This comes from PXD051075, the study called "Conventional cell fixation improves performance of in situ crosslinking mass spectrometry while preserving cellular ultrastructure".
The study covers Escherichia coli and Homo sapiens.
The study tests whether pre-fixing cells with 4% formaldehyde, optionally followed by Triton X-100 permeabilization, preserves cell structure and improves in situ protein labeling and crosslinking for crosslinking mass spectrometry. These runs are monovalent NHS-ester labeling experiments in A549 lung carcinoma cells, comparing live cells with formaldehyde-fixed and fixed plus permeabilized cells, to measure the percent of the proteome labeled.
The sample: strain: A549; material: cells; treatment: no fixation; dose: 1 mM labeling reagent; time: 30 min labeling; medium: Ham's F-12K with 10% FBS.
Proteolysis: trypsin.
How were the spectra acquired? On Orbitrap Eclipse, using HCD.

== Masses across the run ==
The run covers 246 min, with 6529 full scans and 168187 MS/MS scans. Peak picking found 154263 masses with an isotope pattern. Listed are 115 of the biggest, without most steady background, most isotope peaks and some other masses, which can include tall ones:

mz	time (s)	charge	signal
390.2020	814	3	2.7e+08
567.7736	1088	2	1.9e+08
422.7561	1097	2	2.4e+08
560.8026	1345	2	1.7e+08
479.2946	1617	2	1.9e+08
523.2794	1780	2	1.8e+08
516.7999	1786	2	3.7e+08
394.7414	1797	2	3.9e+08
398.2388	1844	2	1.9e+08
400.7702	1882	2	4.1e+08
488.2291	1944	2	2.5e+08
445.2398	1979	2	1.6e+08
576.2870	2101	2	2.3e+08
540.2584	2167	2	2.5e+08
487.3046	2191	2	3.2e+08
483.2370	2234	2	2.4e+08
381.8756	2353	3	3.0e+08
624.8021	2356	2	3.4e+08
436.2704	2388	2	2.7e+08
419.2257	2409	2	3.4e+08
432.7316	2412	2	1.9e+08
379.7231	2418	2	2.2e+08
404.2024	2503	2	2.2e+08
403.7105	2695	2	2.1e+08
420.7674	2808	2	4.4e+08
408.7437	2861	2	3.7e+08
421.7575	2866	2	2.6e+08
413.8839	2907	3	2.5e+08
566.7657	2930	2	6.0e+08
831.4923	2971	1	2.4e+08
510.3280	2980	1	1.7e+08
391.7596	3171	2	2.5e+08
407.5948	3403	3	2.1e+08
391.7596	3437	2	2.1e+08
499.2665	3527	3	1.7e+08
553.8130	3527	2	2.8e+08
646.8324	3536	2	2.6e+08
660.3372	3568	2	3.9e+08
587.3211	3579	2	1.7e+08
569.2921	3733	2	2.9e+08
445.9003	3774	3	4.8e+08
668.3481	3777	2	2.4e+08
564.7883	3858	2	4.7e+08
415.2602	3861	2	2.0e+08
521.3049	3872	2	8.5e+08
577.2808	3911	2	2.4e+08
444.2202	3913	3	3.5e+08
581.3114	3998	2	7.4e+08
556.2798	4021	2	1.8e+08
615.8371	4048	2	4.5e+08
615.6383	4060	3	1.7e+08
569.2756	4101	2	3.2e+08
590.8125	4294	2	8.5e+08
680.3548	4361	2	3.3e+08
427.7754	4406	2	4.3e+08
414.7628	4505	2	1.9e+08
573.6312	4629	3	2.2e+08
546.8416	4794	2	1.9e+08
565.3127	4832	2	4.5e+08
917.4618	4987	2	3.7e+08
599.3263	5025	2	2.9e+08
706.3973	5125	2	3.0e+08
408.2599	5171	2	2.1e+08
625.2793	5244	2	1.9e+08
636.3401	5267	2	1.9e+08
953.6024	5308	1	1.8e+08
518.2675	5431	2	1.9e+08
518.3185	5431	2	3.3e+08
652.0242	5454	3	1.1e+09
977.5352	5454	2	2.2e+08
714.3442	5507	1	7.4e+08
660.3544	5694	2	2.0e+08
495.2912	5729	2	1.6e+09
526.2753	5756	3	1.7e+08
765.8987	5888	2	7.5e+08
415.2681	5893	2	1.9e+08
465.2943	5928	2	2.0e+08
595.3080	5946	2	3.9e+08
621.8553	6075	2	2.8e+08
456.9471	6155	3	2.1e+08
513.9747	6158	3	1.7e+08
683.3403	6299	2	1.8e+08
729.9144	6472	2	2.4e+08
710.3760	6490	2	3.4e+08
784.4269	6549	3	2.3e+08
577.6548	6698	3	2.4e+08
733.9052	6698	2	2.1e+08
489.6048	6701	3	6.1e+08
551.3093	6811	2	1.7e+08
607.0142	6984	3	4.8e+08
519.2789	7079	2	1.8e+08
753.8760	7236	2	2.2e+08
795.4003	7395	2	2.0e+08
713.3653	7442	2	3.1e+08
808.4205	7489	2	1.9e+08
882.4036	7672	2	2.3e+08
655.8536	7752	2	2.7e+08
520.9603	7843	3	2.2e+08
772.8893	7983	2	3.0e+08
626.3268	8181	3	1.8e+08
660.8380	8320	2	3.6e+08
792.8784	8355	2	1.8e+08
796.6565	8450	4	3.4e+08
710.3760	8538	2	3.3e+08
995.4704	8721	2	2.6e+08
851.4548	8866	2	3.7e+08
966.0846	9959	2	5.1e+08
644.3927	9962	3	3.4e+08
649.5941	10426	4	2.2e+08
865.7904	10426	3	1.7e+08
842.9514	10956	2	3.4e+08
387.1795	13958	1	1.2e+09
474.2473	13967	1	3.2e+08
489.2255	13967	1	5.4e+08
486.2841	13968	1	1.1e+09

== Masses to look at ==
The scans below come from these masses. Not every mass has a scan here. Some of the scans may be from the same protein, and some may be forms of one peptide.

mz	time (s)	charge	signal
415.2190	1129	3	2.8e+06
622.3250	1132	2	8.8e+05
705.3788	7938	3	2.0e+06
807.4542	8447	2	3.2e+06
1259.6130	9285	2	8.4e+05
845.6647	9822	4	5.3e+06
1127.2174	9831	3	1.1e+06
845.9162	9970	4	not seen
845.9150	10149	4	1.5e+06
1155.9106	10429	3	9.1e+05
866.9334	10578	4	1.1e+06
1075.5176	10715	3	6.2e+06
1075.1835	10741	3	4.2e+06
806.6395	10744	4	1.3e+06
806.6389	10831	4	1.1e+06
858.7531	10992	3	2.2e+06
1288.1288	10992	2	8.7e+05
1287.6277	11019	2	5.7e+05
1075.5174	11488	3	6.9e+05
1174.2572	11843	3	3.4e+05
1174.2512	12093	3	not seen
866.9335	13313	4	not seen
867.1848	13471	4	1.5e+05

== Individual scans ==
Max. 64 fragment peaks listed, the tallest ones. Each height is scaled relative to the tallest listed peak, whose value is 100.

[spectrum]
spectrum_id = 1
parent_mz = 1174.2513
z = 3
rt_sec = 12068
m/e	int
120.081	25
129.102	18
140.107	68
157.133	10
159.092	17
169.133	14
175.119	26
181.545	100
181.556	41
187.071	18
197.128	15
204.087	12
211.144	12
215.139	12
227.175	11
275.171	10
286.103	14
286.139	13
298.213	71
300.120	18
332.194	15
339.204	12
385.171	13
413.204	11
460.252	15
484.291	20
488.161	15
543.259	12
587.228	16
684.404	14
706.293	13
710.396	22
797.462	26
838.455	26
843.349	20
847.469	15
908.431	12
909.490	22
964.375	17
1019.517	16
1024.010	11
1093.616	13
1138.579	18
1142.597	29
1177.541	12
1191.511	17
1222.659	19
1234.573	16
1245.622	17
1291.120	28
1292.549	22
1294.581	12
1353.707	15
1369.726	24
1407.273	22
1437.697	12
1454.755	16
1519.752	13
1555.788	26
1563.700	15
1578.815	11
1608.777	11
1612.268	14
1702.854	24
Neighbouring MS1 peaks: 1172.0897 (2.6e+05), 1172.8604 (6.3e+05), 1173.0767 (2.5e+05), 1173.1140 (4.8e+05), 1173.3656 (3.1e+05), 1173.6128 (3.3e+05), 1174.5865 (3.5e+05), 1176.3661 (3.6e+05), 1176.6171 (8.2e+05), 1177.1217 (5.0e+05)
Ions assigned: imm F (120.081), y1-H2O (129.102), imm W (159.092), y3 (275.171), b2 (298.213), y4 (332.194), y5 (460.252), b3 (484.291), int. K[+56.0262]WGD (543.259), y7 (710.396), y9 (838.455), y10 (909.490), y20²⁺ (1024.010), y11 (1093.616), y12 (1222.659), y13 (1353.707), y14-NH3 (1437.697), y14 (1454.755), y15 (1555.788), y31²⁺ (1612.268), y16 (1702.854)
Matches:
1. IK[+56.0262]WGDAGAEYVVESTGVFTTMEK[+56.0262]AGAHLQGGAK, 40%

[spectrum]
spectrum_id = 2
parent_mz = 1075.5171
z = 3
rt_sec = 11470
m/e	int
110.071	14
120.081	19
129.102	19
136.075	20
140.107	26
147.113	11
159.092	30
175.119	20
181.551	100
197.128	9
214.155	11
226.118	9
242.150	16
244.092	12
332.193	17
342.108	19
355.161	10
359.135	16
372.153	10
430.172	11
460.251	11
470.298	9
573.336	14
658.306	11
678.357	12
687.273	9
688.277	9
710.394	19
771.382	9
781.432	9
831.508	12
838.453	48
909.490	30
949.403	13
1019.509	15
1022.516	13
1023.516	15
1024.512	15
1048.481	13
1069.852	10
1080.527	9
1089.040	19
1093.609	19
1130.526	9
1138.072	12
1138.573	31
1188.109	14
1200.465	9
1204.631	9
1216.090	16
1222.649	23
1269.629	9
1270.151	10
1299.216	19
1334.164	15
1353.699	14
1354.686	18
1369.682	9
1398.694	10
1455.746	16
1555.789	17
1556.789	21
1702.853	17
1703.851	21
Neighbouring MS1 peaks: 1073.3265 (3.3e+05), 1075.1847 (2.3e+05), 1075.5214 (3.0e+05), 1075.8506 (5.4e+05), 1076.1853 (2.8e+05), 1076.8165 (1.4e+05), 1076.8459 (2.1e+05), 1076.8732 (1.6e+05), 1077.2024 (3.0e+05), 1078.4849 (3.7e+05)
Ions assigned: imm H (110.071), imm F (120.081), y1-H2O (129.102), imm Y (136.075), y1 (147.113), imm W (159.092), int. LQ-CO (214.155), int. LQ (242.150), int. GDA (244.092), y4 (332.193), b3 (359.135), b4 (430.172), y5 (460.251), y6 (573.336), b7 (687.273), y7 (710.394), y8 (781.432), y9 (838.453), y10 (909.490), b9 (949.403), y20²⁺ (1024.512), b10 (1048.481), precursor-NH3³⁺ (1069.852), y21-NH3²⁺ (1080.527), y21²⁺ (1089.040), y22²⁺ (1138.573), y23²⁺ (1188.109), y24²⁺ (1269.629), y25²⁺ (1334.164), y13 (1354.686), y26²⁺ (1369.682), y14 (1455.746), y15 (1556.789), y16 (1703.851)
Matches:
1. WGDAGAEYVVESTGVFTTMEK[+57.0215]AGAHLQGGAK, 60%
2. WGDAGAEYVVESTGVFTTME[+57.0215]KAGAHLQGGAK, 5%
3. WGDAGAEYVVESTGVFTTM[+57.0215]EKAGAHLQGGAK, 5%

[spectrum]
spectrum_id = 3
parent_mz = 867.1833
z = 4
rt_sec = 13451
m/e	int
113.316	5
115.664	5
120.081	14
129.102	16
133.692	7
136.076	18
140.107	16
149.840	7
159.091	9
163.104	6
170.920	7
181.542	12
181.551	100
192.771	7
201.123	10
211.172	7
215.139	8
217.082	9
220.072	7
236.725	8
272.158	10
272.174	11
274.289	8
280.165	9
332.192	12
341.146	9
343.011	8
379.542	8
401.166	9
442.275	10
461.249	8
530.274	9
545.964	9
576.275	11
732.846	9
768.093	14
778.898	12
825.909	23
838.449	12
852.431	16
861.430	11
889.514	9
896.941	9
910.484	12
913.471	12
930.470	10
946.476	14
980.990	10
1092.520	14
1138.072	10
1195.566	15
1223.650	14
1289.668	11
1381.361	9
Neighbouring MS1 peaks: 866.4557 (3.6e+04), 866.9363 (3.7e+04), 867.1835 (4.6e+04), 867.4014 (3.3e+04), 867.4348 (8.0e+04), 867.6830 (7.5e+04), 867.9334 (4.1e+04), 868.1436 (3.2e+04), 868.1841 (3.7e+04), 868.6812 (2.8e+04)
Ions assigned: imm F (120.081), y1-H2O (129.102), imm Y (136.076), imm W (159.091), y2-NH3 (201.123), y4 (332.192), y15²⁺ (778.898), y9 (838.449), y16²⁺ (852.431), y26³⁺ (913.471), y18²⁺ (930.470), b18-H2O²⁺ (946.476), y19²⁺ (980.990), y12 (1223.650), b12 (1289.668)
Matches:
1. IKWGDAGAEYVVESTGVFTTMEK[+57.0215]AGAHLQGGAK, 30%

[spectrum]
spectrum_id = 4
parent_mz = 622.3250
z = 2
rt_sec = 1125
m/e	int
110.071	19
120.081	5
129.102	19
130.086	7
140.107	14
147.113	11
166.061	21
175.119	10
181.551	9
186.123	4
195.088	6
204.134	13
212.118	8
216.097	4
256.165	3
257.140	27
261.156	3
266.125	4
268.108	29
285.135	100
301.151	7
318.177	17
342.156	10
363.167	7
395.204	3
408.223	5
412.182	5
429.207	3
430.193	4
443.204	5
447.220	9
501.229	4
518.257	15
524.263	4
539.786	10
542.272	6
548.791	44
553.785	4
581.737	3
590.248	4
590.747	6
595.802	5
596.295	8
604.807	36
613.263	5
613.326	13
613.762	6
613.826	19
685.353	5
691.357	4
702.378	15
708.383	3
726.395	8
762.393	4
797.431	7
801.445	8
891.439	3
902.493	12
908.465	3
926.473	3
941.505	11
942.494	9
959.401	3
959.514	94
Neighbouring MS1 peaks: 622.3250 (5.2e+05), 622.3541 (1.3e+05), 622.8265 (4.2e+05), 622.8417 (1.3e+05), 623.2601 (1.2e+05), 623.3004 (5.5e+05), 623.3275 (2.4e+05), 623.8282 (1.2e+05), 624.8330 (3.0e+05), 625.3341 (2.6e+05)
Ions assigned: imm H (110.071), imm F (120.081), y1-H2O (129.102), y1-NH3 (130.086), y1 (147.113), y2-H2O (186.123), int. HG (195.088), y2 (204.134), int. K[+56.0262]A (256.165), a2 (257.140), b2 (285.135), y3-NH3 (301.151), y3 (318.177), b3 (342.156), int. HGTV (395.204), y4-H2O (429.207), y4-NH3 (430.193), b4 (443.204), y4 (447.220), y5-NH3 (501.229), y5 (518.257), b5-H2O (524.263), y10-H2O²⁺ (539.786), b5 (542.272), y10²⁺ (548.791), precursor-H2O²⁺ (613.326), precursor-H2O²⁺+i (613.826), y6-NH3 (685.353), y6 (702.378), b6-H2O (708.383), b6 (726.395), b7 (797.431), y7 (801.445), y8 (902.493), b8-H2O (908.465), b8 (926.473), y9-H2O (941.505), y9-NH3 (942.494), y9 (959.514)
Matches:
1. FHGTVK[+56.0262]AENGK, 90%

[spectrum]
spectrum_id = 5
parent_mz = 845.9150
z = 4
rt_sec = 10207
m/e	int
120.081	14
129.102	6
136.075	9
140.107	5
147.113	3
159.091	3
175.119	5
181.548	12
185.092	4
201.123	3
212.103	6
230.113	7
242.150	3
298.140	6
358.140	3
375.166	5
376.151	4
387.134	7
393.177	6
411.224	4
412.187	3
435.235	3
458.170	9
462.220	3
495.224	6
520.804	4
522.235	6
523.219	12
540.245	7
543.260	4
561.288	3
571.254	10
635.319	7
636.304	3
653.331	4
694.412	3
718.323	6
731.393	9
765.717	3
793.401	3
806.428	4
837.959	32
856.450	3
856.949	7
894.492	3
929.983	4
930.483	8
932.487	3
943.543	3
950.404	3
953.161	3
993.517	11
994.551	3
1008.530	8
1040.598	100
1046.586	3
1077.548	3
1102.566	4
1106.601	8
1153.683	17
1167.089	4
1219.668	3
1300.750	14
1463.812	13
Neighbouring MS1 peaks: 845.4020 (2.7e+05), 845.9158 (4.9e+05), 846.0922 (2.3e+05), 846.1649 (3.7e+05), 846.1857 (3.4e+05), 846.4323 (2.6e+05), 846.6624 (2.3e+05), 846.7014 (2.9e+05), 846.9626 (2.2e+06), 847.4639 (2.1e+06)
Ions assigned: imm F (120.081), imm Y (136.075), imm W (159.091), y1 (175.119), y15²⁺ (806.428), y16²⁺ (856.949), y17²⁺ (930.483), y10 (994.551), y19²⁺ (1008.530), y21²⁺ (1102.566), y22²⁺ (1167.089)
Matches:
1. WGDAGAEYVVESTGVFTTMEK[+57.0215]AGAHLQGGAKR, 15%
2. WGDAGAEYVVESTGVFTTMEKAGAHLQGGAK[+57.0215]R, 10%

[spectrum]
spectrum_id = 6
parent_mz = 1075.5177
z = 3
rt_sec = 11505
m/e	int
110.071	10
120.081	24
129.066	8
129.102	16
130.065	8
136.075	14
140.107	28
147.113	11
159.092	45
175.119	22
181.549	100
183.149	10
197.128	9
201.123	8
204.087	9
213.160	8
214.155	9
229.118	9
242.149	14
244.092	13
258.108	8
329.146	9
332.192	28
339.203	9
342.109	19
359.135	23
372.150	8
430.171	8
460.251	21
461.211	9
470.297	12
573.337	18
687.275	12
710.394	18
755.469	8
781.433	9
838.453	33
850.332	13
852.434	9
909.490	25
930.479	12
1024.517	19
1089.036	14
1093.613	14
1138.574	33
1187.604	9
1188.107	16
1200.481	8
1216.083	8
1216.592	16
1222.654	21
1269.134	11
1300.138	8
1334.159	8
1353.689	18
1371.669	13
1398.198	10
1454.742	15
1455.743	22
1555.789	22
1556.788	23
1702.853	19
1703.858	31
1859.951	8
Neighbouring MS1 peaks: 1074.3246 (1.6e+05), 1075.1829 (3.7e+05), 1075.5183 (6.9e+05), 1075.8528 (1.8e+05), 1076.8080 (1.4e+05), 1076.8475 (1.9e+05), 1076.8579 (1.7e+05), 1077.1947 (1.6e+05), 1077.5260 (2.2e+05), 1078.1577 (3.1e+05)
Ions assigned: imm H (110.071), imm F (120.081), int. AG (129.066), y1-H2O (129.102), imm Y (136.075), y1 (147.113), imm W (159.092), y2-NH3 (201.123), int. LQ-CO (214.155), int. VE (229.118), int. LQ (242.149), int. GDA (244.092), int. GAE (258.108), int. AGAE (329.146), y4 (332.192), b3 (359.135), b4 (430.171), y5 (460.251), y6 (573.337), b7 (687.275), y7 (710.394), y8 (781.433), y9 (838.453), b8 (850.332), y16²⁺ (852.434), y10 (909.490), y18²⁺ (930.479), y20²⁺ (1024.517), y21²⁺ (1089.036), y22²⁺ (1138.574), y23²⁺ (1188.107), y25²⁺ (1334.159), y27²⁺ (1398.198), y14 (1455.743), y15 (1556.788), y16 (1703.858), y18 (1859.951)
Matches:
1. WGDAGAEYVVESTGVFTTMEK[+57.0215]AGAHLQGGAK, 55%
2. WGDAGAEYVVESTGVFTTM[+57.0215]EKAGAHLQGGAK, 10%
3. WGDAGAEYVVESTGVFTTME[+57.0215]KAGAHLQGGAK, 5%

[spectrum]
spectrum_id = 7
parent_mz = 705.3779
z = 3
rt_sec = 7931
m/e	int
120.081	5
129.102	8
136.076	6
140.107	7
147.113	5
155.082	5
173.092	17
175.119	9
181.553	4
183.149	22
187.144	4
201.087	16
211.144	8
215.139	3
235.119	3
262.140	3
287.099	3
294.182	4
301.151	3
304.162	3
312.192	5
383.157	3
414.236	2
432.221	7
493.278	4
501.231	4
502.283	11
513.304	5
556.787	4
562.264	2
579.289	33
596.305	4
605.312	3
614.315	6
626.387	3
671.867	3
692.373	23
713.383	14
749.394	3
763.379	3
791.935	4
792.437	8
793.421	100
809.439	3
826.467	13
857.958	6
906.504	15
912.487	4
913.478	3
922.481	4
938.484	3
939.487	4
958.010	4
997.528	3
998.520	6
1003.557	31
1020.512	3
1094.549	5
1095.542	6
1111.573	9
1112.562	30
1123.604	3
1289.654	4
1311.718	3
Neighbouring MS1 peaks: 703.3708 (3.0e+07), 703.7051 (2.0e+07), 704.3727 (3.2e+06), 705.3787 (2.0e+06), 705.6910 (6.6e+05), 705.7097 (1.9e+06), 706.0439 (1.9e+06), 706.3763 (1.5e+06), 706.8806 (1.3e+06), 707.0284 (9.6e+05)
Ions assigned: imm F (120.081), a2 (173.092), y1 (175.119), int. PI-CO (183.149), int. IT-CO (187.144), b2 (201.087), int. PI (211.144), int. IT (215.139), int. PIT-H2O (294.182), int. N[+0.9840]GK (301.151), y2 (304.162), int. PIT (312.192), int. N[+0.9840]GKL (414.236), y3 (432.221), y8-H2O²⁺ (493.278), b5 (501.231), y8²⁺ (502.283), y4-NH3 (562.264), y4 (579.289), b6-H2O (596.305), b6 (614.315), y5 (692.373), b7 (713.383), y6 (793.421), b8-NH3 (809.439), b8 (826.467), y7 (906.504), b10 (997.528), y8 (1003.557), b11-NH3 (1094.549), b11 (1111.573)
Matches:
1. AEN[+0.9840]GKLVINGNPITIFQER, 98%

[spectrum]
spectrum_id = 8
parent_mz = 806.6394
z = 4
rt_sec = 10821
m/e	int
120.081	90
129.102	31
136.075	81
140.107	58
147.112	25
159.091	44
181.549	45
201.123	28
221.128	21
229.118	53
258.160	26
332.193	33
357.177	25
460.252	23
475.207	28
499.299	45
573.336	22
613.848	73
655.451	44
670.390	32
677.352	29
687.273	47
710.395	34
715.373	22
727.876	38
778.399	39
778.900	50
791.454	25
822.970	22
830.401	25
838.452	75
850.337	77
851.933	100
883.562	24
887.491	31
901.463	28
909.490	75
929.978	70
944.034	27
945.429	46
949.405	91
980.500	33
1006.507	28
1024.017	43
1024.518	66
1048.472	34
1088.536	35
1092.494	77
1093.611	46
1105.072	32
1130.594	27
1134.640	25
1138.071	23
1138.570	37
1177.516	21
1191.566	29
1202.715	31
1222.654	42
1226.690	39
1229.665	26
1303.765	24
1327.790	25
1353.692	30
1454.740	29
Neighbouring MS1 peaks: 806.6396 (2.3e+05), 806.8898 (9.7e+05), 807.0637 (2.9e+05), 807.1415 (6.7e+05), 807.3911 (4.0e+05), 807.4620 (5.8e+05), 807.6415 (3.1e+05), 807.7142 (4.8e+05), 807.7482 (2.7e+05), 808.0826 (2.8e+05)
Ions assigned: imm F (120.081), y1-H2O (129.102), imm Y (136.075), y1 (147.112), imm W (159.091), y2-NH3 (201.123), int. VE (229.118), y4 (332.193), y5 (460.252), y6 (573.336), y13²⁺ (677.352), b7 (687.273), y7 (710.395), y14²⁺ (727.876), y15²⁺ (778.399), y15²⁺+i (778.900), y9 (838.452), b8 (850.337), y16²⁺ (851.933), y17²⁺ (901.463), y10 (909.490), y18²⁺ (929.978), b9 (949.405), y19²⁺ (980.500), y20²⁺ (1024.017), y20²⁺+i (1024.518), b10 (1048.472), y21²⁺ (1088.536), y11 (1093.611), y22²⁺ (1138.071), y22²⁺+i (1138.570), b11 (1177.516), y12 (1222.654), y13 (1353.692), y14 (1454.740)
Matches:
1. WGDAGAEYVVESTGVFTTMEK[+56.0262]AGAHLQGGAK, 90%

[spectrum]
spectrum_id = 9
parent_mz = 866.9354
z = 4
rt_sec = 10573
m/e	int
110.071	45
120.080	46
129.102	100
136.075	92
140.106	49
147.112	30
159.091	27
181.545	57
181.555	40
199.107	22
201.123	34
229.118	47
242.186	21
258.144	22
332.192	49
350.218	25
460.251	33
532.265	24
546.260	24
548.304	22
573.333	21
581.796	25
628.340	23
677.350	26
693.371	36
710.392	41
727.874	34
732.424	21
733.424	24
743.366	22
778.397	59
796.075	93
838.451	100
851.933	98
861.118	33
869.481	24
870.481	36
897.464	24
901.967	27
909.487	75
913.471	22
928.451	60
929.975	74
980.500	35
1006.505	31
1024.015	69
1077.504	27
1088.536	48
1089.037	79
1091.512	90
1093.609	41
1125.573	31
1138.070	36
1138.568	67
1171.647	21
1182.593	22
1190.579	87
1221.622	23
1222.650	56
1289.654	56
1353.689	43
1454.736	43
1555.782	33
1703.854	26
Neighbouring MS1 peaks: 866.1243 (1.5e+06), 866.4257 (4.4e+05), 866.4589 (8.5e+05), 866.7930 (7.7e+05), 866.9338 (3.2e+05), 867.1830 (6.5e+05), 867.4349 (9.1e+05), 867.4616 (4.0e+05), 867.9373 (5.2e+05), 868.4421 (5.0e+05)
Compared with scan 8, this peptide measures about 241.18 Da heavier. Shared peaks include scan 8's y14²⁺, y15²⁺, y16²⁺, y18²⁺, y19²⁺, y20²⁺, y21²⁺ and y22²⁺. Shifted by that mass: scan 8's b7 to 928.451 (b9 here), b8 to 1091.512 (b10 here), b9 to 1190.579 (b11 here), b10 to 1289.654 (b12 here).
Ions assigned: imm H (110.071), imm F (120.080), y1-H2O (129.102), imm Y (136.075), y1 (147.112), imm W (159.091), y2-NH3 (201.123), int. VE (229.118), b2 (242.186), y3-NH3 (258.144), y4 (332.192), y5 (460.251), b10²⁺ (546.260), y6 (573.333), y13²⁺ (677.350), y7-NH3 (693.371), y7 (710.392), y14²⁺ (727.874), y15²⁺ (778.397), y9 (838.451), y16²⁺ (851.933), y10 (909.487), b9 (928.451), y18²⁺ (929.975), y19²⁺ (980.500), y20²⁺ (1024.015), y21²⁺ (1088.536), y21²⁺+i (1089.037), b10 (1091.512), y11 (1093.609), y22²⁺ (1138.070), y22²⁺+i (1138.568), b11 (1190.579), y12 (1222.650), b12 (1289.654), y13 (1353.689), y14 (1454.736), y15 (1555.782)
Matches:
1. IKWGDAGAEYVVESTGVFTTMEK[+56.0262]AGAHLQGGAK, 90%

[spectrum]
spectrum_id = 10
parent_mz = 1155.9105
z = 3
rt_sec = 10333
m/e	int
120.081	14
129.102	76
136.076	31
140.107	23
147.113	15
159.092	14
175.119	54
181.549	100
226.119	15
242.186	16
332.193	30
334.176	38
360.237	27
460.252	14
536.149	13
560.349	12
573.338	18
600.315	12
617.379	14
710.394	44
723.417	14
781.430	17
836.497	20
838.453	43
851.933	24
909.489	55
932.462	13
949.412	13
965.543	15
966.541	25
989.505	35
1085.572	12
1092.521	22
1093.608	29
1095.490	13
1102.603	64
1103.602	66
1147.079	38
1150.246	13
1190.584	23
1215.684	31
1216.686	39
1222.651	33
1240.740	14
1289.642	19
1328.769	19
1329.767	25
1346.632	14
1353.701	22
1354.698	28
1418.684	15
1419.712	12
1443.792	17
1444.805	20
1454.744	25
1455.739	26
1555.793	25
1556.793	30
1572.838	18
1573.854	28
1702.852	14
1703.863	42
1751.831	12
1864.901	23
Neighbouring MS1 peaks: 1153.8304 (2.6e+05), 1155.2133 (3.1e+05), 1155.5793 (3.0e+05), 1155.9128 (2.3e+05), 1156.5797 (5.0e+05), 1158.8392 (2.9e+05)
Ions assigned: imm F (120.081), y1-H2O (129.102), imm Y (136.076), y1 (147.113), imm W (159.092), b2 (242.186), y4 (332.193), y5 (460.252), y6 (573.338), b5 (600.315), y7 (710.394), y8 (781.430), y9 (838.453), y16²⁺ (851.933), y10 (909.489), y11 (1093.608), b11 (1190.584), y12 (1222.651), b12 (1289.642), y13 (1353.701), y13+i (1354.698), b13 (1418.684), y14 (1454.744), y14+i (1455.739), y15 (1555.793), y15+i (1556.793), y16 (1702.852), y16+i (1703.863)
Matches:
1. IKWGDAGAEYVVESTGVFTTMEK[+56.0262]AGAHLQGGAK selected as M+1, 90%

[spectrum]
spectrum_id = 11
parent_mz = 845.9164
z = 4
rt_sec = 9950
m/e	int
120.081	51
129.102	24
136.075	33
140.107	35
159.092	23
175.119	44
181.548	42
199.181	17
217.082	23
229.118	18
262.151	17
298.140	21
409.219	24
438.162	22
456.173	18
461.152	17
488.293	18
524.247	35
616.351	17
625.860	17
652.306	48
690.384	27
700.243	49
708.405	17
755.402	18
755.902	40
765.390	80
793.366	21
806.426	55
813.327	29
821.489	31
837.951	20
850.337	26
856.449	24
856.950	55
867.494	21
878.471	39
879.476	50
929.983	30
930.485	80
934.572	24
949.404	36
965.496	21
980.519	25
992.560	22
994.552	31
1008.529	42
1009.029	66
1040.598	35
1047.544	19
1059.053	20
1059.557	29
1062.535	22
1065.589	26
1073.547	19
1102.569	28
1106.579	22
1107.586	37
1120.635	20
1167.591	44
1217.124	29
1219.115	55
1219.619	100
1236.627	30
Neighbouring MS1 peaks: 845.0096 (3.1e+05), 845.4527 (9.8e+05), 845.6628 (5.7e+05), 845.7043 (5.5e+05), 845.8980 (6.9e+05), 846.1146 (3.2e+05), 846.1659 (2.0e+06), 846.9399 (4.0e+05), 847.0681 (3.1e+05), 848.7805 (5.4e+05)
Compared with scan 8, the neutral mass is about 157.11 Da heavier. The peaks in common include scan 8's b8 and b9. Moved by the same mass, divided by the ion's charge: that scan's y13²⁺ to 755.902 (y14²⁺ here), y14²⁺ to 806.426 (y15²⁺ here), y15²⁺ to 856.950 (y16²⁺ here), y16²⁺ to 930.485 (y17²⁺ here), y18²⁺ to 1008.529 (y19²⁺ here).
Ions assigned: imm F (120.081), imm Y (136.075), imm W (159.092), y1 (175.119), y5 (488.293), y6 (616.351), y12²⁺ (625.860), y13²⁺ (690.384), y14²⁺ (755.902), y15²⁺ (806.426), b8 (850.337), y16²⁺ (856.950), y17²⁺ (930.485), b9 (949.404), y27³⁺ (965.496), y10 (994.552), y19²⁺ (1008.529), y19²⁺+i (1009.029), y20²⁺ (1059.053), y20²⁺+i (1059.557), y11 (1065.589), y21²⁺ (1102.569)
Matches:
1. WGDAGAEYVVESTGVFTTMEK[+57.0215]AGAHLQGGAKR, 85%

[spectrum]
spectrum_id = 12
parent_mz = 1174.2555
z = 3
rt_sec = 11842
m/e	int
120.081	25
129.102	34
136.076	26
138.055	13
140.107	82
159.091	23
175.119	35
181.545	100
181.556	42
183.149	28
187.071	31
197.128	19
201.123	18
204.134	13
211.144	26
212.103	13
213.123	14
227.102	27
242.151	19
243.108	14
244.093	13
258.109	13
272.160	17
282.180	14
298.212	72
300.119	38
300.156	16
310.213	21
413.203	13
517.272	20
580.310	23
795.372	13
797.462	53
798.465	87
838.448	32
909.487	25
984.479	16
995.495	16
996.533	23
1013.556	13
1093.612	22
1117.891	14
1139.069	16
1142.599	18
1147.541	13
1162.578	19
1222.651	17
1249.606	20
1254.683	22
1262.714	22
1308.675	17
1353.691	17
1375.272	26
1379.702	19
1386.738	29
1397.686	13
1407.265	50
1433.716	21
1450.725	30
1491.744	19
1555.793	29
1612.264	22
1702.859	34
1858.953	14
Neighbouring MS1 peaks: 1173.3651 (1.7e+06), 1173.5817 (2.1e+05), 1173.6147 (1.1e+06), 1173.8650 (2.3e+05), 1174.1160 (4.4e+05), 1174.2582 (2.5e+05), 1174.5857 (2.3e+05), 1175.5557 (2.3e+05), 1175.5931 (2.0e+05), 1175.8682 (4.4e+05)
Ions assigned: imm F (120.081), y1-H2O (129.102), imm Y (136.076), imm W (159.091), y2-NH3 (201.123), int. QGG (243.108), int. GDA (244.093), int. GAE (258.109), b2 (298.212), y9 (838.448), y10 (909.487), b9 (984.479), y11 (1093.612), b10 (1147.541), y12 (1222.651), y13 (1353.691), y27²⁺ (1397.686), y15 (1555.793), y31²⁺ (1612.264), y16 (1702.859), y18 (1858.953)
Matches:
1. IK[+56.0262]WGDAGAEYVVESTGVFTTMEK[+56.0262]AGAHLQGGAK, 40%

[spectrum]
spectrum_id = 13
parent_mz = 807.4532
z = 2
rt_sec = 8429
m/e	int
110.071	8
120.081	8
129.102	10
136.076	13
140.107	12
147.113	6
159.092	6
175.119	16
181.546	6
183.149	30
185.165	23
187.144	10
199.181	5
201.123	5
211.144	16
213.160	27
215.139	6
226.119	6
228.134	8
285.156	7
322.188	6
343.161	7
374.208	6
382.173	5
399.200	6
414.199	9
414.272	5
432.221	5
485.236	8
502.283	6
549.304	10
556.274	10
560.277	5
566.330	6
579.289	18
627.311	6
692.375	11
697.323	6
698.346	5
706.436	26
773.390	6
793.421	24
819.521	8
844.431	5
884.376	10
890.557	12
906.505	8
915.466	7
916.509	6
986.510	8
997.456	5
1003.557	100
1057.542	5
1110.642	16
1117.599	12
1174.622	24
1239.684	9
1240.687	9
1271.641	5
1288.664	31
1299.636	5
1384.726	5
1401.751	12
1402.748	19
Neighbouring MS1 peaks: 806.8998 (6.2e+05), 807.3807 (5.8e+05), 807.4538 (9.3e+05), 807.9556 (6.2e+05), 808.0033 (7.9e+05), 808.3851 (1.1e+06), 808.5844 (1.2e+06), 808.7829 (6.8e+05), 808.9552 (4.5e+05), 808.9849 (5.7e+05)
Compared with scan 7, this peptide measures about 500.22 Da lighter. Shared peaks include scan 7's y1, y3, y4, y5, y6, y7, y8 and y8²⁺. Moved by the same mass: scan 7's b7 to 213.160 (b2 here).
Ions assigned: imm F (120.081), y1 (175.119), int. PI-CO (183.149), a2 (185.165), int. IT-CO (187.144), int. PI (211.144), b2 (213.160), int. IT (215.139), int. IN (228.134), int. ING (285.156), int. INGN (399.200), y3 (432.221), y8²⁺ (502.283), y4 (579.289), y5 (692.375), y6 (793.421), y7 (906.505), y8 (1003.557), y9 (1117.599), y10 (1174.622), y11-NH3 (1271.641), y11 (1288.664), y12-NH3 (1384.726), y12 (1401.751), y12+i (1402.748)
Matches:
1. LVINGNPITIFQER, 99%

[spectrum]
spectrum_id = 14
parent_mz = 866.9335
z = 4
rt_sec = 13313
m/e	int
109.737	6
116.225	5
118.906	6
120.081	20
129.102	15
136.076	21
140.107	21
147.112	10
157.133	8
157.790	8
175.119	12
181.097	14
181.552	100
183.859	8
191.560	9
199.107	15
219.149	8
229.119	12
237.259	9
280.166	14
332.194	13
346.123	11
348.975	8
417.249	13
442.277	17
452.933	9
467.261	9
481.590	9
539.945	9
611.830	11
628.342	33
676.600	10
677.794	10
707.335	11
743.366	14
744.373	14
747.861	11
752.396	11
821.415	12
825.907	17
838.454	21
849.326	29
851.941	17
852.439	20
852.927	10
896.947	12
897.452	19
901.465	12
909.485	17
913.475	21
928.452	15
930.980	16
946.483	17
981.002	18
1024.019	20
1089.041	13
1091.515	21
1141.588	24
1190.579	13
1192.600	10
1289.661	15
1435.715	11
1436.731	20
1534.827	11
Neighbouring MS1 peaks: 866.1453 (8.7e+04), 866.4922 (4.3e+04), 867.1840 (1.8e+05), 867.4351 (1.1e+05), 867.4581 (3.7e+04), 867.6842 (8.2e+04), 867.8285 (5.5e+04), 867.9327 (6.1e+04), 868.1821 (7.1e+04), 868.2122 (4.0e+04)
Ions assigned: imm F (120.081), y1-H2O (129.102), imm Y (136.076), y1 (147.112), y4 (332.194), y12²⁺ (611.830), y9 (838.454), y16²⁺ (851.941), y16²⁺+i (852.439), y17²⁺ (901.465), y10 (909.485), b9 (928.452), y20²⁺ (1024.019), b10 (1091.515), b11 (1190.579), b12 (1289.661), y14-H2O (1436.731)
Matches:
1. IKWGDAGAEYVVESTGVFTTMEK[+56.0262]AGAHLQGGAK, 40%

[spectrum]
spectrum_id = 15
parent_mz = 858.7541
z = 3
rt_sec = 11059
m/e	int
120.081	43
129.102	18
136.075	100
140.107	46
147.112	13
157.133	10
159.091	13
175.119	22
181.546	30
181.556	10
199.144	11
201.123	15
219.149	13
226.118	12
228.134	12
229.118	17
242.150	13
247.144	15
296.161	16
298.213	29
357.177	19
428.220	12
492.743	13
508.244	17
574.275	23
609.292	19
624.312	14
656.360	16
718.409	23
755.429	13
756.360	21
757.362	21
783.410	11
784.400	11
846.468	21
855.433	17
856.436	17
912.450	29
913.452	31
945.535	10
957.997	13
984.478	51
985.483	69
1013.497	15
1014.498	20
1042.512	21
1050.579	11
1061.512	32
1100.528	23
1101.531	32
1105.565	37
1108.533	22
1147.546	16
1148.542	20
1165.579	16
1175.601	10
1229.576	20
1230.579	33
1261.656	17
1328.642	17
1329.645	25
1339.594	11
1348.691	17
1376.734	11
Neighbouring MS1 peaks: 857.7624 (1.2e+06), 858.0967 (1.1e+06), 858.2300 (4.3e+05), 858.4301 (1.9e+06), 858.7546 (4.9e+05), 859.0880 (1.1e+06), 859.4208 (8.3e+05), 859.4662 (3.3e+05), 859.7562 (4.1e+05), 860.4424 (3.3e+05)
Ions assigned: imm F (120.081), y1-H2O (129.102), imm Y (136.075), y1 (147.112), imm W (159.091), b2 (298.213), b8²⁺ (428.220), b9²⁺ (492.743), y4 (508.244), b10²⁺ (574.275), y5 (609.292), y6 (756.360), b7 (784.400), b8 (855.433), b8+i (856.436), y8 (912.450), y8+i (913.452), b9 (984.478), y9 (1013.497), y10 (1100.528), y10+i (1101.531), b10 (1147.546), b10+i (1148.542), y11 (1229.576), y12 (1328.642), y12+i (1329.645)
Matches:
1. IK[+56.0262]WGDAGAEYVVESTGVFTTMEK, 85%

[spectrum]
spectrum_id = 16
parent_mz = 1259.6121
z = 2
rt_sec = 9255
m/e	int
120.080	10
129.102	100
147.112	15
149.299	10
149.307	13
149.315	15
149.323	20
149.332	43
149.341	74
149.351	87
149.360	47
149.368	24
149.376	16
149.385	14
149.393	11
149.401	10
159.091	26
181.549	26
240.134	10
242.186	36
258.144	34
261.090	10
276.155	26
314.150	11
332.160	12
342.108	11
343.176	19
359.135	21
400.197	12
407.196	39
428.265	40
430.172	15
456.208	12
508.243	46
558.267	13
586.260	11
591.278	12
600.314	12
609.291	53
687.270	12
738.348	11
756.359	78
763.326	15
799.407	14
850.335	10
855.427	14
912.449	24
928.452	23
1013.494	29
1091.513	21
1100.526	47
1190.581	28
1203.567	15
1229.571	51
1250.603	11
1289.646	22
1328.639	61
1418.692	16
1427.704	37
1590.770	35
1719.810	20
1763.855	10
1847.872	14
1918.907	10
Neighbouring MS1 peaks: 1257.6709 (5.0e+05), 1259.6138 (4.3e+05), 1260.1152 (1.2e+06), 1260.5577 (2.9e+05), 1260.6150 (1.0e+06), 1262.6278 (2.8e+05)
Against scan 15, the neutral mass is about 56.03 Da lighter. The peaks in common include that scan's y4, y5, y6, y8, y9, y10, y11 and y12. Shifted by that mass: scan 15's b2 to 242.186, b8 to 799.407, b9 to 928.452, b10 to 1091.513.
Ions assigned: imm F (120.080), y1-H2O (129.102), y1 (147.112), imm W (159.091), b2 (242.186), y2-H2O (258.144), int. ME (261.090), y2 (276.155), int. WGD (359.135), y3 (407.196), b3 (428.265), int. WGDA (430.172), y4 (508.243), y5-H2O (591.278), b5 (600.314), y5 (609.291), y6-H2O (738.348), y6 (756.359), b8 (799.407), y7 (855.427), y8 (912.449), b9 (928.452), y9 (1013.494), b10 (1091.513), y10 (1100.526), b11 (1190.581), y11 (1229.571), precursor-H2O²⁺ (1250.603), b12 (1289.646), y12 (1328.639), b13 (1418.692), y13 (1427.704), y14 (1590.770), y15 (1719.810), y17 (1847.872), y18 (1918.907)
Matches:
1. IKWGDAGAEYVVESTGVFTTMEK, 99%

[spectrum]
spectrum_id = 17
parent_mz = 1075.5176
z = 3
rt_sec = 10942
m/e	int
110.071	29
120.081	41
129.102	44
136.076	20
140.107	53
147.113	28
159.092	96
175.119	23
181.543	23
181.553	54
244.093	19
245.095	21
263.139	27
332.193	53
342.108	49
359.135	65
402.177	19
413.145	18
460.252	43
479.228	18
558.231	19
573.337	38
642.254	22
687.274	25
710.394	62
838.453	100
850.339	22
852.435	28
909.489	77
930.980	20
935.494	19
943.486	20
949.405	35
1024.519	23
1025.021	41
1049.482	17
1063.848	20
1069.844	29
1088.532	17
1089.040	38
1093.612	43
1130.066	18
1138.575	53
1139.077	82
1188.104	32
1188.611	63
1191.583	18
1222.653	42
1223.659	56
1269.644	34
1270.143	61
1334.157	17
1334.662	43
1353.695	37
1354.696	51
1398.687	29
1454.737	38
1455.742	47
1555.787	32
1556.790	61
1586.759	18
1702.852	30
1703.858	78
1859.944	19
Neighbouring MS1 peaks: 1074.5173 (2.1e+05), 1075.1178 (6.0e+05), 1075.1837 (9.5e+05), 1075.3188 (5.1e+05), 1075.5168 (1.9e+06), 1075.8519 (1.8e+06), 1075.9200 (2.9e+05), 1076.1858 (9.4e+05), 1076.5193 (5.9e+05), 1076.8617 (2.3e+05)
Compared with scan 8, the neutral mass is about 1.00 Da heavier. The peaks in common include scan 8's b9, y1, y4, y5, y6, y7, y9 and y10. Moved by the same mass, divided by the ion's charge: scan 8's y12 to 1223.659, y13 to 1354.696, y14 to 1455.742, y16²⁺ to 852.435, y20²⁺ to 1024.519.
Ions assigned: imm H (110.071), imm F (120.081), y1-H2O (129.102), imm Y (136.076), y1 (147.113), imm W (159.092), int. GDA (244.093), int. YV (263.139), y4 (332.193), b3 (359.135), y5 (460.252), b6 (558.231), y6 (573.337), b7 (687.274), y7 (710.394), y9 (838.453), b8 (850.339), y16²⁺ (852.435), y10 (909.489), b9 (949.405), y20²⁺ (1024.519), y20²⁺+i (1025.021), precursor-NH3³⁺ (1069.844), y21²⁺ (1089.040), y22-NH3²⁺ (1130.066), y22²⁺ (1138.575), y22²⁺+i (1139.077), y23²⁺ (1188.104), y23²⁺+i (1188.611), y12 (1223.659), y24²⁺ (1269.644), y24²⁺+i (1270.143), y25²⁺ (1334.157), y25²⁺+i (1334.662), y13 (1354.696), y14 (1455.742), y15 (1556.790), y16 (1703.858), y18 (1859.944)
Matches:
1. WGDAGAEYVVESTGVFTTMEK[+57.0215]AGAHLQGGAK, 65%
2. WGDAGAEYVVESTGVFTTME[+57.0215]KAGAHLQGGAK, 5%

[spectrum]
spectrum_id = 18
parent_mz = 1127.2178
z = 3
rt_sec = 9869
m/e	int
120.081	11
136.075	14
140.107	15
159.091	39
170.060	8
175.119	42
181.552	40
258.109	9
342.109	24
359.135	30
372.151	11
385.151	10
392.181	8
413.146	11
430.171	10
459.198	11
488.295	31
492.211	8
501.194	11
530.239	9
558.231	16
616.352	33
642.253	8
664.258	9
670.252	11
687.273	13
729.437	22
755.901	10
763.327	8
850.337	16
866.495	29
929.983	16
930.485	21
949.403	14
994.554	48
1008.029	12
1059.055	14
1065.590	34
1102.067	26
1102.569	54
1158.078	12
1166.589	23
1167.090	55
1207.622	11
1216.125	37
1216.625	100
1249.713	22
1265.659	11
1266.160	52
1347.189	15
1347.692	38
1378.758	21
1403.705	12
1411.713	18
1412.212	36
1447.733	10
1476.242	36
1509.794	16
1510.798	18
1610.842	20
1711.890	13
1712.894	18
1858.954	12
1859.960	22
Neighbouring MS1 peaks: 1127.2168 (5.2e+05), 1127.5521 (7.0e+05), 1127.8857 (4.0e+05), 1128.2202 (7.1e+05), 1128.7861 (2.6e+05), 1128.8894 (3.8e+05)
Relative to scan 11, this peptide measures about 1.00 Da lighter. Recurring here: scan 11's b8, b9, y1, y5, y6, y10 and y11. Moved by the same mass, divided by the ion's charge: scan 11's y17²⁺ to 929.983, y19²⁺ to 1008.029, y21²⁺ to 1102.067.
Ions assigned: imm F (120.081), imm Y (136.075), imm W (159.091), y1 (175.119), int. GAE (258.109), b3 (359.135), int. EYV (392.181), b4 (430.171), y5 (488.295), a6 (530.239), b6 (558.231), y6 (616.352), b7 (687.273), y7 (729.437), b8 (850.337), y8 (866.495), y17²⁺ (929.983), y17²⁺+i (930.485), b9 (949.403), y10 (994.554), y19²⁺ (1008.029), y11 (1065.590), y21²⁺ (1102.067), y21²⁺+i (1102.569), y22-NH3²⁺ (1158.078), y22²⁺ (1166.589), y22²⁺+i (1167.090), y23²⁺ (1216.125), y23²⁺+i (1216.625), y12 (1249.713), y24²⁺ (1265.659), y25²⁺ (1347.189), y25²⁺+i (1347.692), y13 (1378.758), y26²⁺ (1411.713), y26²⁺+i (1412.212), y14 (1509.794), y14+i (1510.798), y15 (1610.842), y16 (1711.890), y16+i (1712.894), y17 (1858.954), y17+i (1859.960)
Matches:
1. WGDAGAEYVVESTGVFTTMEK[+56.0262]AGAHLQGGAKR, 90%

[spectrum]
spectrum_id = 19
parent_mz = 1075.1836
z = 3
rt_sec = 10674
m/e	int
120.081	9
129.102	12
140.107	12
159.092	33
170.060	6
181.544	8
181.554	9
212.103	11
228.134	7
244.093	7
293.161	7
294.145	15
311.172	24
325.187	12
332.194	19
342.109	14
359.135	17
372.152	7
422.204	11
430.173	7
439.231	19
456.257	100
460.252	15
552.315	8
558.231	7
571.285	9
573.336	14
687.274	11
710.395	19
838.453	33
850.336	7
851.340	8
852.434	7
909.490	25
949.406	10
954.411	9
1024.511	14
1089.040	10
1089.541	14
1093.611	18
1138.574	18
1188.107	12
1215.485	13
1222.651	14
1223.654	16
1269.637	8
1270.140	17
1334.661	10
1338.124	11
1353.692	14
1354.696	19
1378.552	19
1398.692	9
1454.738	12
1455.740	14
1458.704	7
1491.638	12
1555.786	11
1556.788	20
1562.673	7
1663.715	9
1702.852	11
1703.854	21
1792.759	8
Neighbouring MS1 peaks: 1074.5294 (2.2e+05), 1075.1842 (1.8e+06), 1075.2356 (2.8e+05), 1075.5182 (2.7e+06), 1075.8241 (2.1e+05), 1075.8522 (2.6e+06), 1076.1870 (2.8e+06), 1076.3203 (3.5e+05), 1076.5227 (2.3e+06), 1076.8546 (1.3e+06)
The same neutral mass as scan 8, in a different charge state, but 2 min earlier. The peaks in common include that scan's y6, y7, y9, y10, y11, y12, y13 and y14.
Ions assigned: imm F (120.081), y1-H2O (129.102), imm W (159.092), int. GDA (244.093), y4 (332.194), b3 (359.135), b4 (430.173), y5 (460.252), b6 (558.231), y6 (573.336), b7 (687.274), y7 (710.395), y9 (838.453), b8 (850.336), y10 (909.490), b9 (949.406), y11 (1093.611), y12 (1222.651), y12+i (1223.654), y13 (1353.692), y13+i (1354.696), y14 (1454.738), y14+i (1455.740), y15 (1555.786), y16 (1702.852), y16+i (1703.854)
Matches:
1. WGDAGAEYVVESTGVFTTMEK[+56.0262]AGAHLQGGAK, 90%

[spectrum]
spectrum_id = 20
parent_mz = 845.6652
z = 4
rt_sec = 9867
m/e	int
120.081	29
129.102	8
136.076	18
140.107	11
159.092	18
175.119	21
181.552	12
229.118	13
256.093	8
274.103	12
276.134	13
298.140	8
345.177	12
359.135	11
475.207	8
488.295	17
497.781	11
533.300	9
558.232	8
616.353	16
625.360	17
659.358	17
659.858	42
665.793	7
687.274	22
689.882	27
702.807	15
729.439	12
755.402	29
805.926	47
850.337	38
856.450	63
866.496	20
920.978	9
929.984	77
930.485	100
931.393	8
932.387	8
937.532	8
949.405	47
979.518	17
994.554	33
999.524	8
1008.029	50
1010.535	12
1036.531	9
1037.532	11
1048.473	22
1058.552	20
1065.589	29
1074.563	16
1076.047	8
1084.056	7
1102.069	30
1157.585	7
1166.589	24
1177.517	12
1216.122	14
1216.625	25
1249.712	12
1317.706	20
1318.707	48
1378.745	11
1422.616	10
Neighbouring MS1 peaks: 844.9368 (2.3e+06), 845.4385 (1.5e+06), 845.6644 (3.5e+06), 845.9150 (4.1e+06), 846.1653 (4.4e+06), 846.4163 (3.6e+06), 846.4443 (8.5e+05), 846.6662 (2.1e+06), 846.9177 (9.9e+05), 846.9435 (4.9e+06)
The same neutral mass as scan 18, in a different charge state and at about the same time. The peaks in common include scan 18's y11, y12, y13, y17²⁺, y19²⁺, y21²⁺, y22²⁺ and y23²⁺.
Ions assigned: imm F (120.081), imm Y (136.076), imm W (159.092), y1 (175.119), int. VE (229.118), int. STGV (345.177), b3 (359.135), y5 (488.295), y10²⁺ (497.781), y11²⁺ (533.300), b6 (558.232), y6 (616.353), y12²⁺ (625.360), b7 (687.274), y13²⁺ (689.882), y7 (729.439), y14²⁺ (755.402), y15²⁺ (805.926), b8 (850.337), y16²⁺ (856.450), y8 (866.496), y17-H2O²⁺ (920.978), y17²⁺ (929.984), y17²⁺+i (930.485), b9-H2O (931.393), y9 (937.532), b9 (949.405), y18²⁺ (979.518), y10 (994.554), y19-NH3²⁺ (999.524), y19²⁺ (1008.029), b10 (1048.473), y20²⁺ (1058.552), y11 (1065.589), y21²⁺ (1102.069), y22-H2O²⁺ (1157.585), y22²⁺ (1166.589), b11 (1177.517), y23²⁺ (1216.122), y23²⁺+i (1216.625), y12 (1249.712), y13 (1378.745), b14 (1422.616)
Matches:
1. WGDAGAEYVVESTGVFTTMEK[+56.0262]AGAHLQGGAKR, 90%

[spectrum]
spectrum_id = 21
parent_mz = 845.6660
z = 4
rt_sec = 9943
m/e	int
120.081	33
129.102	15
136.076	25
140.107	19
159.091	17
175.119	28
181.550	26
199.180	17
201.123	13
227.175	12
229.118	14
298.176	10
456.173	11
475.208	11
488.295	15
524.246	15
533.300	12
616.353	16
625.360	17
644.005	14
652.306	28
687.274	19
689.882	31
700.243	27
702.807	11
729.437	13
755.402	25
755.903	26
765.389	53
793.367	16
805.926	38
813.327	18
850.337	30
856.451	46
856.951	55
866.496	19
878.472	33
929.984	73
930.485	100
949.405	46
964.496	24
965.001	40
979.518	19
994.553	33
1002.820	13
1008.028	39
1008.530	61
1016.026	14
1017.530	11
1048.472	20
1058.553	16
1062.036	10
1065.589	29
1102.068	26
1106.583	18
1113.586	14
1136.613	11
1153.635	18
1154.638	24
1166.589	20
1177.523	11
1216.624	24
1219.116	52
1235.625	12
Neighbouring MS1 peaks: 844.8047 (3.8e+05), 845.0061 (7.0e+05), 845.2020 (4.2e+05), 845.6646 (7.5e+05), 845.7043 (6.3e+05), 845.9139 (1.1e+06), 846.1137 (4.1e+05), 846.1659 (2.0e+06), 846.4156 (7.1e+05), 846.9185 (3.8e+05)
The same precursor as scan 20. Recurring here: that scan's y15²⁺, y16²⁺, y17²⁺, y18²⁺, y19²⁺, y20²⁺, y21²⁺ and y22²⁺.
Ions assigned: imm F (120.081), imm Y (136.076), imm W (159.091), y1 (175.119), int. VE-CO (201.123), int. VE (229.118), y5 (488.295), y11²⁺ (533.300), y6 (616.353), y12²⁺ (625.360), b7 (687.274), y13²⁺ (689.882), y7 (729.437), y14²⁺ (755.402), y14²⁺+i (755.903), y15²⁺ (805.926), b8 (850.337), y16²⁺ (856.451), y16²⁺+i (856.951), y8 (866.496), y17²⁺ (929.984), y17²⁺+i (930.485), b9 (949.405), y18²⁺ (979.518), y10 (994.553), y19²⁺ (1008.028), y19²⁺+i (1008.530), b10 (1048.472), y20²⁺ (1058.553), y11 (1065.589), y21²⁺ (1102.068), y22²⁺ (1166.589), b11 (1177.523)
Matches:
1. WGDAGAEYVVESTGVFTTMEK[+56.0262]AGAHLQGGAKR, 90%

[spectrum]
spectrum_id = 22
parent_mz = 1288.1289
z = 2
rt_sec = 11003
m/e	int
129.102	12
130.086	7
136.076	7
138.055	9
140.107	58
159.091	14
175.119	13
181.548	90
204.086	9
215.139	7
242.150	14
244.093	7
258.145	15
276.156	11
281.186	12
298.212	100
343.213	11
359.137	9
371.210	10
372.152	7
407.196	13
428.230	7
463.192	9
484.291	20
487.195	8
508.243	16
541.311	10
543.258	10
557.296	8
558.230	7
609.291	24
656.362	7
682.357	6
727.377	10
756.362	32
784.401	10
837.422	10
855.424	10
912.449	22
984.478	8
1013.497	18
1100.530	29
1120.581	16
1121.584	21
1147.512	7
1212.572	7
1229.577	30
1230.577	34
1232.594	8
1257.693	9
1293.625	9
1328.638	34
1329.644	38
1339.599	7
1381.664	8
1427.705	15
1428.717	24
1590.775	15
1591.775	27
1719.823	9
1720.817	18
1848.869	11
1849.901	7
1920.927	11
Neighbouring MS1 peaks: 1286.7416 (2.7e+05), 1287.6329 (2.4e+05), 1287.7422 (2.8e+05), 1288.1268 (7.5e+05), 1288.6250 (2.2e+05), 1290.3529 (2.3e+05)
Ions assigned: y1-H2O (129.102), y1-NH3 (130.086), imm Y (136.076), imm W (159.091), int. GDA (244.093), y2-H2O (258.145), y2 (276.156), b2-NH3 (281.186), b2 (298.212), int. K[+56.0262]W-CO (343.213), int. WGD (359.137), int. K[+56.0262]W (371.210), y3 (407.196), int. K[+56.0262]WG (428.230), b3 (484.291), y4 (508.243), b4 (541.311), int. K[+56.0262]WGD (543.258), y5 (609.291), b6 (727.377), y6 (756.362), b7 (784.401), b8-H2O (837.422), y8 (912.449), b9 (984.478), y9 (1013.497), y10 (1100.530), y11 (1229.577), y11+i (1230.577), y12 (1328.638), y12+i (1329.644), y13 (1427.705), y13+i (1428.717), y14 (1590.775), y14+i (1591.775), b16 (1719.823), b16+i (1720.817)
Matches:
1. IK[+56.0262]WGDAGAEYVVESTGVFTTMEK selected as M+1, 90%

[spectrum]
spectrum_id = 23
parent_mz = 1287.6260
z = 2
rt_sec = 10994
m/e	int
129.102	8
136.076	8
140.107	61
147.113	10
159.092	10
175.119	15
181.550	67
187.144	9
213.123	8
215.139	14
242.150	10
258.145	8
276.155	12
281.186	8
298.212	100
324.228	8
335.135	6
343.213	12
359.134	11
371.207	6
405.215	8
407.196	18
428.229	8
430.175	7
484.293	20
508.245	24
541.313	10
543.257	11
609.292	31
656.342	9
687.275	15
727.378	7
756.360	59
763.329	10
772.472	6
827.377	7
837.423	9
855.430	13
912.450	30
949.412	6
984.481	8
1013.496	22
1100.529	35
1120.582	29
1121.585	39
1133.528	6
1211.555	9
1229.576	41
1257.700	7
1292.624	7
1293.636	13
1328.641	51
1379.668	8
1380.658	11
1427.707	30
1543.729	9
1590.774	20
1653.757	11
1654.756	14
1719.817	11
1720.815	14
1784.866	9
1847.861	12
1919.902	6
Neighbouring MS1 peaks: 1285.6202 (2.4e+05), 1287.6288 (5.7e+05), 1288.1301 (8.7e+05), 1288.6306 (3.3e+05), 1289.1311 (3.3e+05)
Same neutral mass as scan 15, in a different charge state. Shared peaks include that scan's y4, y5, y6, y8, y9, y10, y11 and y12.
Ions assigned: y1-H2O (129.102), imm Y (136.076), y1 (147.113), imm W (159.092), y2-H2O (258.145), y2 (276.155), b2-NH3 (281.186), b2 (298.212), int. K[+56.0262]W-CO (343.213), int. WGD (359.134), int. K[+56.0262]W (371.207), int. TGVF (405.215), y3 (407.196), int. K[+56.0262]WG (428.229), int. WGDA (430.175), b3 (484.293), y4 (508.245), b4 (541.313), int. K[+56.0262]WGD (543.257), y5 (609.292), b5 (656.342), b6 (727.378), y6 (756.360), b8-H2O (837.423), b8 (855.430), y8 (912.450), b9 (984.481), y9 (1013.496), y10 (1100.529), y11-H2O (1211.555), y11 (1229.576), y12 (1328.641), y13 (1427.707), y14 (1590.774), b16 (1719.817), b16+i (1720.815), y17 (1847.861)
Matches:
1. IK[+56.0262]WGDAGAEYVVESTGVFTTMEK, 90%

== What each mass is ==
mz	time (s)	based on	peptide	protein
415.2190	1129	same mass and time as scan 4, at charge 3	FHGTVK[+56.0262]AENGK	GAPDH
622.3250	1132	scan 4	FHGTVK[+56.0262]AENGK	GAPDH
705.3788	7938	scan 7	AEN[+0.9840]GKLVINGNPITIFQER	GAPDH
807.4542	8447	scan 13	LVINGNPITIFQER	GAPDH
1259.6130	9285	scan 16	IKWGDAGAEYVVESTGVFTTMEK	GAPDH
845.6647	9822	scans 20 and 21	WGDAGAEYVVESTGVFTTMEK[+56.0262]AGAHLQGGAKR	GAPDH
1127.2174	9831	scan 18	WGDAGAEYVVESTGVFTTMEK[+56.0262]AGAHLQGGAKR	GAPDH
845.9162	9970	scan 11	WGDAGAEYVVESTGVFTTMEK[+57.0215]AGAHLQGGAKR	GAPDH
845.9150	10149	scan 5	WGDAGAEYVVESTGVFTTMEK[+57.0215]AGAHLQGGAKR (only a guess)	GAPDH, if the peptide is right
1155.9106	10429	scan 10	IKWGDAGAEYVVESTGVFTTMEK[+56.0262]AGAHLQGGAK selected as M+1	GAPDH
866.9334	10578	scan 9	IKWGDAGAEYVVESTGVFTTMEK[+56.0262]AGAHLQGGAK	GAPDH
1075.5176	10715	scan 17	WGDAGAEYVVESTGVFTTMEK[+57.0215]AGAHLQGGAK (uncertain)	GAPDH, if the peptide is right
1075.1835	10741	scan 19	WGDAGAEYVVESTGVFTTMEK[+56.0262]AGAHLQGGAK	GAPDH
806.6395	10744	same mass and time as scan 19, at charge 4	WGDAGAEYVVESTGVFTTMEK[+56.0262]AGAHLQGGAK	GAPDH
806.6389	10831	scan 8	WGDAGAEYVVESTGVFTTMEK[+56.0262]AGAHLQGGAK	GAPDH
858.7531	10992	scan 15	IK[+56.0262]WGDAGAEYVVESTGVFTTMEK	GAPDH
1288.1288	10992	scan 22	IK[+56.0262]WGDAGAEYVVESTGVFTTMEK selected as M+1	GAPDH
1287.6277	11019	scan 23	IK[+56.0262]WGDAGAEYVVESTGVFTTMEK	GAPDH
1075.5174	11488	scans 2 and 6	WGDAGAEYVVESTGVFTTMEK[+57.0215]AGAHLQGGAK (uncertain)	GAPDH, if the peptide is right
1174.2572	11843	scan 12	IK[+56.0262]WGDAGAEYVVESTGVFTTMEK[+56.0262]AGAHLQGGAK (only a guess)	GAPDH, if the peptide is right
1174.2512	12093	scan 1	IK[+56.0262]WGDAGAEYVVESTGVFTTMEK[+56.0262]AGAHLQGGAK (only a guess)	GAPDH, if the peptide is right
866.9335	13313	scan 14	IKWGDAGAEYVVESTGVFTTMEK[+56.0262]AGAHLQGGAK (only a guess)	GAPDH, if the peptide is right
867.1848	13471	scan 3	IKWGDAGAEYVVESTGVFTTMEK[+57.0215]AGAHLQGGAK (only a guess)	GAPDH, if the peptide is right

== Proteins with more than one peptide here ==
- Scans 4, 7, 8, 9, 10, 11, 13, 15, 16, 18, 19, 20, 21, 22 and 23: 7 peptides of Glyceraldehyde-3-phosphate dehydrogenase (GAPDH, P04406). These scans cover residues 56-80 and 85-118 of its 335 residues. Scans 1, 2, 3, 5, 6, 12, 14 and 17 may belong here too.